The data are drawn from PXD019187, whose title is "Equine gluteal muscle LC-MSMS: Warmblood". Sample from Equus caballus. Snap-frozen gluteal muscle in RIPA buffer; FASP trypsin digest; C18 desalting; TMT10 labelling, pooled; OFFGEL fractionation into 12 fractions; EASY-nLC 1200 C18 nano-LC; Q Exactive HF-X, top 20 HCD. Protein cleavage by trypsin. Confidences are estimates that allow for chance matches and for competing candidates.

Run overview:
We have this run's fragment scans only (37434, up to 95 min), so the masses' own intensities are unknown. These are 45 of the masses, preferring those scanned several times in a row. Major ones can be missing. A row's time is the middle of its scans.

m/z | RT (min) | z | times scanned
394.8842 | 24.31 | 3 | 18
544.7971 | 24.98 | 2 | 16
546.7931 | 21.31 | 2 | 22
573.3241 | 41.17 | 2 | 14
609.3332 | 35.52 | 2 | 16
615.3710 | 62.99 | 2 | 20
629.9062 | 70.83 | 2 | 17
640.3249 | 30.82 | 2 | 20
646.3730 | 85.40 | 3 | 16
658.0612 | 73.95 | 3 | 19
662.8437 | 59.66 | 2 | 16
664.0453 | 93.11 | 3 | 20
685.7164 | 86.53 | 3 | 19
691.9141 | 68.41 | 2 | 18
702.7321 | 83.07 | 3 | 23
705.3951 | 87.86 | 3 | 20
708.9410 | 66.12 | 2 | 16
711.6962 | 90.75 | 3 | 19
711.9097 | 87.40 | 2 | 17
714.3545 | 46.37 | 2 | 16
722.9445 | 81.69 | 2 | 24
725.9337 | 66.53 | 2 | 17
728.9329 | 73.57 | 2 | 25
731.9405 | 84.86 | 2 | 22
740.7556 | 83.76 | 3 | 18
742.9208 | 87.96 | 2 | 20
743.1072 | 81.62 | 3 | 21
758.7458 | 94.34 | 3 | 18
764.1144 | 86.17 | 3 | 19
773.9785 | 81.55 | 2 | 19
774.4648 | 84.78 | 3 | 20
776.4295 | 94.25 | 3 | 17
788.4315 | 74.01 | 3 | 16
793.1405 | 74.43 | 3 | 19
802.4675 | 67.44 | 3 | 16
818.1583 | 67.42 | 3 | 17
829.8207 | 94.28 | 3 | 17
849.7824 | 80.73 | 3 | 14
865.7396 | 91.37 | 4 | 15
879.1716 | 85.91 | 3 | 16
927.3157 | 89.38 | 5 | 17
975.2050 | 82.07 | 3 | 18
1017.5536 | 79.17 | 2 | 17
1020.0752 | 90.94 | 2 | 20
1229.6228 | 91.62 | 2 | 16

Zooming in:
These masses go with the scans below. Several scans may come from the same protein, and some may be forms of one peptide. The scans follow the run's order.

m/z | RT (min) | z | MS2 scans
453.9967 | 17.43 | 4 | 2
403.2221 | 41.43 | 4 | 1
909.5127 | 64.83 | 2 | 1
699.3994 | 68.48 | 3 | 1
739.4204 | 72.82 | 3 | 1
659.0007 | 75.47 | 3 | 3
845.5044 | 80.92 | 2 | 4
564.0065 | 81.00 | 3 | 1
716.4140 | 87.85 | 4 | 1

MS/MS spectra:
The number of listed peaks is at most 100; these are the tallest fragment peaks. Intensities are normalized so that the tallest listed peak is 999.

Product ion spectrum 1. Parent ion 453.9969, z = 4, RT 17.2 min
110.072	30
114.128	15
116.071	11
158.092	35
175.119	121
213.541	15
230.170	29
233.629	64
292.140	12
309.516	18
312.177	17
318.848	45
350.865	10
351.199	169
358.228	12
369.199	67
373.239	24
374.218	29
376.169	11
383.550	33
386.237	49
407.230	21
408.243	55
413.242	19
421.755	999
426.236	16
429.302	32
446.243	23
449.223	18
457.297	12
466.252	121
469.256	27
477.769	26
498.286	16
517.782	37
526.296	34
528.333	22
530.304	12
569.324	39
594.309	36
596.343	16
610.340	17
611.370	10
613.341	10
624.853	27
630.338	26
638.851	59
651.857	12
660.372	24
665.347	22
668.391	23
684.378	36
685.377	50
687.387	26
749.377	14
Suggested sequence: (ac)-IPPSGAFFGTASPIPRR [85%] / (tmt)-LNESHRLHQFFR [5%]
Another sequence also explains some of the peaks.
Source protein: Zinc finger protein 3 (ZNF3, A0A9L0SYE8)
Fragment assignments under the best match: 175.119 (y1); 318.848 (y9^3); 158.092 (y1-17); 624.853 (y11^2); 469.256 (y9-17^2); 477.769 (y9^2); 660.372 (y12^2); 651.857 (y12-17^2)

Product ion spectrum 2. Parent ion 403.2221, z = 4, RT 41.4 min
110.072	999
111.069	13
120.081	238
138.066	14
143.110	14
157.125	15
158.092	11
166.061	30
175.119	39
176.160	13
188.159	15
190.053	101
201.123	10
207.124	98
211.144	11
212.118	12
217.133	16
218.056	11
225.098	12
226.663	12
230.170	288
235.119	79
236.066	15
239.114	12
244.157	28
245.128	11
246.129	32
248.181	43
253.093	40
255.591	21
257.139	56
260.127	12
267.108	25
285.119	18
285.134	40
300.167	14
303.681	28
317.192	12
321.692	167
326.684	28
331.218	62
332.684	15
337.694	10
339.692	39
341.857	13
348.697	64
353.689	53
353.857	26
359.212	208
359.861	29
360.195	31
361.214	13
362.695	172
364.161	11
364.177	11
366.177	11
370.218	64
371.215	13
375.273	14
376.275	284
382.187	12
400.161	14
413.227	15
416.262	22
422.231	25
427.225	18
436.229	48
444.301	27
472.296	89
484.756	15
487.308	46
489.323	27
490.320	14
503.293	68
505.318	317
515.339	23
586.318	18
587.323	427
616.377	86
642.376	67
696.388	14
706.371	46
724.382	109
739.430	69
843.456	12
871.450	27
Suggested sequence: (tmt)-ELDHFPHEK(tmt) [99%]
Source protein: Ferrochelatase (FECH, F6SY68)
Fragment assignments: 110.072 (imm(H)); 587.323 (b3); 505.318 (y2); 230.170 (whole tag); 376.275 (y1); 120.081 (imm(F)); 359.212 (b1); 362.695 (b4^2); 321.692 (y3^2); 724.382 (b4); 207.124 (int PH-28); 472.296 (b2); 235.119 (int PH); 739.430 (y4); 642.376 (y3); 370.218 (y4^2); 331.218 (a1); 257.139 (int HF-28); 353.689 (b4-18^2); 436.229 (b5^2); 487.308 (y2-18); 706.371 (b4-18); 253.093 (int DH); 285.134 (int HF); 244.157 (y2-18^2); 871.450 (b5); 444.301 (a2); 267.108 (int HE); 427.225 (b5-18^2); 217.133 (int FP-28); 484.756 (b6^2); 400.161 (int DHF); 696.388 (a4); 361.214 (y4-18^2); 341.857 (y6^3); 239.114 (int HE-28); 843.456 (a5); 225.098 (int DH-28); 382.187 (int HFP); 364.161 (int PHE); 366.177 (int LDH); 245.128 (int FP)

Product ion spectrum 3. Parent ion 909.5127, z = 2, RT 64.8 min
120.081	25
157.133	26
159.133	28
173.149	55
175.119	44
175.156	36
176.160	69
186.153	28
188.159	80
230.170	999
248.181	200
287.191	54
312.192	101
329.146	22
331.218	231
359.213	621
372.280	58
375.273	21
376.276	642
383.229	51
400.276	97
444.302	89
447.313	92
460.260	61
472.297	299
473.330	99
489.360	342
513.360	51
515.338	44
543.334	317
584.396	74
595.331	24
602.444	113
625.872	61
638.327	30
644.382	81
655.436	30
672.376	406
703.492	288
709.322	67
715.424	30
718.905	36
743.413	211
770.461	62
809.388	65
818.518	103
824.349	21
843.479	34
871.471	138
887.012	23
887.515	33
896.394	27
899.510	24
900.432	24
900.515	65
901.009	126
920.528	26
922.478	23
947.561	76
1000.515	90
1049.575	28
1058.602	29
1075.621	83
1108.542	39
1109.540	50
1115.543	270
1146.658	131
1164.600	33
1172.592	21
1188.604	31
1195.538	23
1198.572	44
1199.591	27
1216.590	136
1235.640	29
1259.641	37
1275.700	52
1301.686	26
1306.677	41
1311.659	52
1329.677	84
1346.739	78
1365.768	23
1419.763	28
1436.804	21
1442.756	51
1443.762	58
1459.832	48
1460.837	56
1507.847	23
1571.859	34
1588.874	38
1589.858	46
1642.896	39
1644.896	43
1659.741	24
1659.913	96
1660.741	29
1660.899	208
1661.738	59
Suggested sequence: (tmt)-ELAEAQEDTILK(tmt) [99%]
Source protein: Solute carrier family 49 member 3 (SLC49A3, F7AES0)
Fragment assignments: 230.170 (whole tag); 376.276 (y1); 359.213 (b1); 672.376 (b4); 489.360 (y2); 543.334 (b3); 472.297 (b2); 703.492 (y4); 1115.543 (b8); 331.218 (a1); 743.413 (b5); 871.471 (b6); 1216.590 (b9); 1146.658 (y8); 901.009 (prec-17^2); 602.444 (y3); 818.518 (y5); 1000.515 (b7); 444.302 (a2); 1329.677 (b10); 1075.621 (y7); 644.382 (a4); 1346.739 (y10); 947.561 (y6); 900.515 (prec-18^2); 1443.762 (b11+i); 1460.837 (y11+i); 1275.700 (y9); 1311.659 (b10-18); 1442.756 (b11); 1459.832 (y11); 1198.572 (b9-18); 515.338 (a3); 843.479 (a6); 1188.604 (a9); 715.424 (a5); 1058.602 (y7-17); 1199.591 (b9-18+i); 1301.686 (a10); 329.146 (int EAQ)

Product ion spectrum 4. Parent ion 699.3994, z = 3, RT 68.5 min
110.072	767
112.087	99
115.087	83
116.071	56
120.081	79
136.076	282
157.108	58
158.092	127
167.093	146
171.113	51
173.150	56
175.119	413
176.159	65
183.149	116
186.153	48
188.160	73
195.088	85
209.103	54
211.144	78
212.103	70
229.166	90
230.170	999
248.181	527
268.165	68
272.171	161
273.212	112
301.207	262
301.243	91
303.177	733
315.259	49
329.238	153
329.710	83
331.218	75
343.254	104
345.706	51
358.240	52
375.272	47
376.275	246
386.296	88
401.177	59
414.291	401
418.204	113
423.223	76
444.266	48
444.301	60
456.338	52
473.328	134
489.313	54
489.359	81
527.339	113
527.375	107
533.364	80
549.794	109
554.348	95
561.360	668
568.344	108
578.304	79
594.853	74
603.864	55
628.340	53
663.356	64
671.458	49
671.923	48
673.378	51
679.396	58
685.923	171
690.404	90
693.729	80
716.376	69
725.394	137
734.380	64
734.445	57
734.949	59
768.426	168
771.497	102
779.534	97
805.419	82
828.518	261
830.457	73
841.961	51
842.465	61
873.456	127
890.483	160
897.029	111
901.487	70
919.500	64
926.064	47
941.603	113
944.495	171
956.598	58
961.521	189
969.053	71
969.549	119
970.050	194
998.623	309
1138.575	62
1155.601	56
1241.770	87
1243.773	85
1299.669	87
Suggested sequence: (tmt)-ALFPLGLGHAAEYVRPR [99%]
Source protein: Ubiquinone biosynthesis monooxygenase COQ6, mitochondrial (COQ6, F6W424)
Fragment assignments: 230.170 (whole tag); 110.072 (imm(H)); 561.360 (b3); 175.119 (y1); 414.291 (b2); 998.623 (b8); 136.076 (imm(Y)); 301.207 (b1); 828.518 (b6); 961.521 (y8); 944.495 (y8-17); 768.426 (y14^2); 272.171 (y2); 890.483 (y7); 167.093 (int GH-28); 873.456 (y7-17); 158.092 (y1-17); 183.149 (int PL-28); 941.603 (b7); 527.339 (y4); 273.212 (a1); 549.794 (y9^2); 568.344 (b9^2); 771.497 (b5); 112.087 (imm(R-17)); 690.404 (y5); 386.296 (a2); 195.088 (int GH); 533.364 (a3); 693.729 (prec-17^3); 578.304 (y10^2); 120.081 (imm(F)); 211.144 (int PL); 594.853 (b10-18^2); 268.165 (int PLG); 663.356 (y12^2); 1138.575 (y10-17); 842.465 (y15^2+i); 157.108 (y1-18); 1155.601 (y10); 603.864 (b10^2); 209.103 (int HA); 171.113 (int LG); 673.378 (y5-17); 841.961 (y15^2); 345.706 (y5^2)

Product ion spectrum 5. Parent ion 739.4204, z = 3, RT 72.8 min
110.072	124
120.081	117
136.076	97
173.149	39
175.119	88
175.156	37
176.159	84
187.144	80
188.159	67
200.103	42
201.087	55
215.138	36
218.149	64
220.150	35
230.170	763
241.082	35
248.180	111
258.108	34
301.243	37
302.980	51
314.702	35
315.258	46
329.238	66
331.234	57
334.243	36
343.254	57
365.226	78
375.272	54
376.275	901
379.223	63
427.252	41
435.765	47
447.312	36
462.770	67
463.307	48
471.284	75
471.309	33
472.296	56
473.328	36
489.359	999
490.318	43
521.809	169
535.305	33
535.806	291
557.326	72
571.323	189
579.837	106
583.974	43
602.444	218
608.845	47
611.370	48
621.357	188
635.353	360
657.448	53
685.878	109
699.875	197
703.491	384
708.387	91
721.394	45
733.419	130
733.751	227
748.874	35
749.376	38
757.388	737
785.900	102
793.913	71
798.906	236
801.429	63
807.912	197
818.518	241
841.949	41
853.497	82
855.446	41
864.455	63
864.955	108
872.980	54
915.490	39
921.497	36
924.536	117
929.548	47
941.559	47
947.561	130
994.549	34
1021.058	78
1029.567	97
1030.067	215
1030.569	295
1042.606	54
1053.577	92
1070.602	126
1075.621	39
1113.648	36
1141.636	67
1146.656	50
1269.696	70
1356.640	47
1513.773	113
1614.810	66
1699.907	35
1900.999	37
Compared with scan 3, the neutral mass is about 398.23 Da heavier. Shared peaks include that scan's y1, y2, y3, y4, y5, y6, y7 and y8. Moved by the same mass: that scan's b3 to 941.559 (b6 here), b4 to 1070.602 (b7 here), b5 to 1141.636 (b8 here), b6 to 1269.696 (b9 here), b8 to 1513.773 (b11 here).
Suggested sequence: (tmt)-IERELAEAQEDTILK(tmt) [99%]
Source protein: Solute carrier family 49 member 3 (SLC49A3, F7AES0)
Fragment assignments: 489.359 (y2); 376.275 (y1); 230.170 (whole tag); 757.388 (b11^2); 703.491 (y4); 635.353 (b9^2); 535.806 (b7^2); 818.518 (y5); 798.906 (b12-18^2); 733.751 (prec-17^3); 602.444 (y3); 699.875 (b10^2); 807.912 (b12^2); 571.323 (b8^2); 733.419 (prec-18^3); 947.561 (y6); 1070.602 (b7); 924.536 (b6-17); 1513.773 (b11); 864.955 (b13^2+i); 1053.577 (b7-17); 853.497 (b5-17); 187.144 (int TI-28); 471.284 (b6^2); 1269.696 (b9); 1141.636 (b8); 462.770 (b6-17^2); 1614.810 (b12); 379.223 (b4^2); 864.455 (b13^2); 343.254 (b1); 472.296 (b2); 201.087 (int AE); 872.980 (y13^2); 1042.606 (a7); 1146.656 (y8); 611.370 (b3-17); 929.548 (y6-18); 435.765 (b5^2); 941.559 (b6); 315.258 (a1); 200.103 (int AQ); 855.446 (b13-18^2); 427.252 (b5-17^2); 1075.621 (y7); 749.376 (b11-17^2+i); 1113.648 (a8); 215.138 (int TI); 748.874 (b11-17^2); 314.702 (b3^2); 258.108 (int QE)

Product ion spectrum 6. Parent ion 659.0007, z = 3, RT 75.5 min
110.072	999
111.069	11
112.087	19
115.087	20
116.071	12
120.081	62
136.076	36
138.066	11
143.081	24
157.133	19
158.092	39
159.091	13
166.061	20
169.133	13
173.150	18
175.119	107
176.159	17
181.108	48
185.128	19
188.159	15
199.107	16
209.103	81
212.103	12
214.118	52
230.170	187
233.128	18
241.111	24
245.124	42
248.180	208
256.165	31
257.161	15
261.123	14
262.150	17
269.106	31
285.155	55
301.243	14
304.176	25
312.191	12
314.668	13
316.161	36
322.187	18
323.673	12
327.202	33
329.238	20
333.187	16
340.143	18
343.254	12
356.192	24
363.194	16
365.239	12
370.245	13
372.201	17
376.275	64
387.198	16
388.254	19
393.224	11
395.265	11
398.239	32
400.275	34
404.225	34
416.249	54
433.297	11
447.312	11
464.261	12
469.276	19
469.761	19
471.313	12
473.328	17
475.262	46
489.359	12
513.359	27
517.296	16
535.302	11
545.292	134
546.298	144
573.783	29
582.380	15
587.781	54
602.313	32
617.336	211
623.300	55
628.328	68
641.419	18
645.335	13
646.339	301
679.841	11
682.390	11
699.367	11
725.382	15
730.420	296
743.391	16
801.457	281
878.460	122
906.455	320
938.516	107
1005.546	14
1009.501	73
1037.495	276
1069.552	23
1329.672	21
Suggested sequence: (tmt)-WETPYMHALAAAAASR [99%]
Source protein: Guanidinoacetate N-methyltransferase (GAMT, A0A9L0TBM9)
Fragment assignments: 110.072 (imm(H)); 906.455 (b5); 646.339 (b3); 730.420 (y8); 801.457 (y9); 1037.495 (b6); 617.336 (y7); 230.170 (whole tag); 546.298 (y6); 545.292 (b2); 878.460 (a5); 938.516 (y10); 175.119 (y1); 209.103 (int HA); 1009.501 (a6); 628.328 (b3-18); 285.155 (int AAAA); 623.300 (b8^2); 416.249 (b1); 587.781 (b7^2); 214.118 (int AAA); 181.108 (int HA-28); 475.262 (y5); 245.124 (y2-17); 158.092 (y1-17); 136.076 (imm(Y)); 316.161 (y3-17); 404.225 (y4); 327.202 (int ALAA); 256.165 (int ALA); 269.106 (int MH); 143.081 (int AA); 241.111 (int MH-28); 1069.552 (y11); 1329.672 (y13); 115.087 (int AA-28); 185.128 (int AL); 388.254 (a1); 157.133 (int AL-28); 469.761 (y10^2); 112.087 (imm(R-17)); 322.187 (int HAL); 340.143 (int MHA); 233.128 (int PY-28); 262.150 (y2); 387.198 (y4-17); 333.187 (y3); 743.391 (b4); 517.296 (a2); 199.107 (int TP); 725.382 (b4-18); 261.123 (int PY); 159.091 (imm(W)); 679.841 (b9^2); 393.224 (int HALA)

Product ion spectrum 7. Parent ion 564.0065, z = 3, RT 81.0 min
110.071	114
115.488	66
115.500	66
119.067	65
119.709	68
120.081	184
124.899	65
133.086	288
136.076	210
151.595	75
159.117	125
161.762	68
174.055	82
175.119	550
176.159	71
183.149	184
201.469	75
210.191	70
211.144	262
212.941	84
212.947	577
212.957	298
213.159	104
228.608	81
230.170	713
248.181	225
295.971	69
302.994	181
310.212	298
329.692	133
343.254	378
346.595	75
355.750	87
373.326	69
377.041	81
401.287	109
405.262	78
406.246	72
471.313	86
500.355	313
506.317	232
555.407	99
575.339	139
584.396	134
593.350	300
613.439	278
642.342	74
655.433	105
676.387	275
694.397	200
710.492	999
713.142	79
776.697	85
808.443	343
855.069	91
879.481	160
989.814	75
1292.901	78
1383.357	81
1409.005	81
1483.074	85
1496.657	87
Suggested sequence: (tmt)-LYSTNATPLVLLR [99%]
Source protein: Ubiquinone biosynthesis monooxygenase COQ6, mitochondrial (COQ6, F6W424)
Fragment assignments: 710.492 (y6); 230.170 (whole tag); 175.119 (y1); 343.254 (b1); 808.443 (b5); 500.355 (y4); 593.350 (b3); 310.212 (int PLV); 613.439 (y5); 676.387 (b4-18); 211.144 (int PL); 506.317 (b2); 136.076 (imm(Y)); 694.397 (b4); 183.149 (int PL-28); 879.481 (b6); 575.339 (b3-18); 401.287 (y3); 213.159 (int LV); 355.750 (y6^2)

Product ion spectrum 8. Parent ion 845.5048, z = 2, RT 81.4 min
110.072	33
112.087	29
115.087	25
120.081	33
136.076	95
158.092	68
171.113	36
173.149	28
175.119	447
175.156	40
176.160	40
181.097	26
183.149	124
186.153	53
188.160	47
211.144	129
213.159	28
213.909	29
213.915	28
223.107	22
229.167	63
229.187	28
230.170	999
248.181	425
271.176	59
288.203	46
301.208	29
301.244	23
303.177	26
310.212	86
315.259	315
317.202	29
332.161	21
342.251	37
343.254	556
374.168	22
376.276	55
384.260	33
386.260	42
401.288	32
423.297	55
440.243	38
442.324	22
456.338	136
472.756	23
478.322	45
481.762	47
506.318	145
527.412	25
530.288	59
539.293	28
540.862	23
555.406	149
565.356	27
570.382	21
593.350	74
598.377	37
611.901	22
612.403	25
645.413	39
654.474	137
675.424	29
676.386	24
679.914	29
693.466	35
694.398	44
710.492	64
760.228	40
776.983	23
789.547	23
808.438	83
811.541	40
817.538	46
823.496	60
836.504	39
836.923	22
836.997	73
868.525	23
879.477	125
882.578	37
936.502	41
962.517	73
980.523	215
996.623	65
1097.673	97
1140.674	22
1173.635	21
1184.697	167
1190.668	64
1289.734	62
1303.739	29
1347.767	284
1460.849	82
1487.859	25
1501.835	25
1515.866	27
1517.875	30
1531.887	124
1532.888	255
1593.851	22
The same neutral mass as scan 7, in a different charge state and at about the same time. Recurring here: scan 7's b2, b3, b4, b5, b6, y1, y3 and y6.
Suggested sequence: (tmt)-LYSTNATPLVLLR [99%]
Source protein: Ubiquinone biosynthesis monooxygenase COQ6, mitochondrial (COQ6, F6W424)
Fragment assignments: 230.170 (whole tag); 343.254 (b1); 175.119 (y1); 315.259 (a1); 1347.767 (y12); 980.523 (b7); 1184.697 (y11); 506.318 (b2); 211.144 (int PL); 879.477 (b6); 183.149 (int PL-28); 1097.673 (y10); 136.076 (imm(Y)); 310.212 (int PLV); 808.438 (b5); 593.350 (b3); 962.517 (b7-18); 836.997 (prec-17^2); 158.092 (y1-17); 996.623 (y9); 1190.668 (b9); 710.492 (y6); 1289.734 (b10); 271.176 (y2-17); 423.297 (int PLVL); 288.203 (y2); 478.322 (a2); 694.398 (b4); 811.541 (y7); 836.504 (prec-18^2); 882.578 (y8); 693.466 (y6-17); 384.260 (y3-17); 401.288 (y3); 112.087 (imm(R-17)); 213.159 (int LV); 565.356 (a3); 676.386 (b4-18); 374.168 (int STNA); 1173.635 (b9-17)

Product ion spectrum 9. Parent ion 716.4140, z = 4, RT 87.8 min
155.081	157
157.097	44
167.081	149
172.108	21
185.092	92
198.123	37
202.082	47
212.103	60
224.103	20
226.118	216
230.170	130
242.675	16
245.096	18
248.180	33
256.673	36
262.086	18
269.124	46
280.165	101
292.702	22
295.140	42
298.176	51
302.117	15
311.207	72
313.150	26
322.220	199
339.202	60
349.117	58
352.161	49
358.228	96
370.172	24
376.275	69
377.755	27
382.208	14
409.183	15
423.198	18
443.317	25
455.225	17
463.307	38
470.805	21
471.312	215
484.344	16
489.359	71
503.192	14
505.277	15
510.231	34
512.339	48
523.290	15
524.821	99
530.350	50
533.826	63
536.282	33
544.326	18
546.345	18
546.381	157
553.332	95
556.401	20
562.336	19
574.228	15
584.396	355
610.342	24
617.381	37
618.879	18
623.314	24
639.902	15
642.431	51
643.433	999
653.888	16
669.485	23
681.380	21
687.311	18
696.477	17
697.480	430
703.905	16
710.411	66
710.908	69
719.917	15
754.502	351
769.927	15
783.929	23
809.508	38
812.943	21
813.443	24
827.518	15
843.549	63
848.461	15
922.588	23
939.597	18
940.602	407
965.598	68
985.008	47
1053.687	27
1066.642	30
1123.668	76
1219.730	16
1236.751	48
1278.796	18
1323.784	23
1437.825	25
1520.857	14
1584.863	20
Suggested sequence: (tmt)-QILLGPNTGLSGGM(ox)PGALPSLPGK(tmt)L [99%]
Source protein: Mitochondrial import receptor subunit TOM22 homolog (TOMM22, A0A3Q2LEX1)
Fragment assignments: 643.433 (y4); 697.480 (b4); 940.602 (y7); 584.396 (b3); 754.502 (b5); 226.118 (int PGA); 471.312 (b2); 322.220 (y4^2); 546.381 (y3); 155.081 (int GP); 167.081 (int PS-18); 230.170 (whole tag); 280.165 (int LPS-18); 358.228 (b1); 185.092 (int PS); 1123.668 (b9); 489.359 (y2); 965.598 (b7); 843.549 (y6); 339.202 (int PGAL); 212.103 (int PN); 349.117 (int SGGM(ox)); 298.176 (int LPS); 512.339 (int PGK(tmt)); 1236.751 (b10); 202.082 (int SGG); 269.124 (int GPN); 157.097 (int PS-28); 295.140 (int PNT-18); 809.508 (int PSLPGK(tmt)); 1066.642 (b8); 1053.687 (y8); 313.150 (int PNT); 1437.825 (b13); 443.317 (a2); 370.172 (int GPNT); 669.485 (a4); 922.588 (y7-18); 1323.784 (b11); 470.805 (y7^2); 1584.863 (b14); 556.401 (a3); 262.086 (int GGM(ox)); 245.096 (int M(ox)P); 1278.796 (y11); 1219.730 (b10-17); 302.117 (int GM(ox)P); 639.902 (y11^2); 523.290 (int PGALPS); 1520.857 (b14-64); 382.208 (int LGPN)

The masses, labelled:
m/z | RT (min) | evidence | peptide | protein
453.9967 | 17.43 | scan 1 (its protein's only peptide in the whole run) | (ac)-IPPSGAFFGTASPIPRR | ZNF3 (rests on one peptide)
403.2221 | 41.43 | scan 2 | (tmt)-ELDHFPHEK(tmt) | FECH
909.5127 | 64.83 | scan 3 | (tmt)-ELAEAQEDTILK(tmt) | SLC49A3
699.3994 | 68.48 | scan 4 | (tmt)-ALFPLGLGHAAEYVRPR | COQ6
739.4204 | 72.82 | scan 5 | (tmt)-IERELAEAQEDTILK(tmt) | SLC49A3
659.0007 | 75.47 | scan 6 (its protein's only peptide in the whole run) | (tmt)-WETPYMHALAAAAASR | GAMT (rests on one peptide)
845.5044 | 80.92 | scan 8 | (tmt)-LYSTNATPLVLLR | COQ6
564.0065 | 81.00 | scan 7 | (tmt)-LYSTNATPLVLLR | COQ6
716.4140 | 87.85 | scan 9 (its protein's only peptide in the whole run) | (tmt)-QILLGPNTGLSGGM(ox)PGALPSLPGK(tmt)L | TOMM22 (rests on one peptide)

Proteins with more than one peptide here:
- Scans 3 and 5: 2 peptides of Solute carrier family 49 member 3 (SLC49A3, F7AES0). These scans cover residues 579-593 of its 593 residues.
- Scans 4, 7 and 8: 2 peptides of Ubiquinone biosynthesis monooxygenase COQ6, mitochondrial (COQ6, F6W424). These scans cover residues 414-430 and 503-515 of its 538 residues.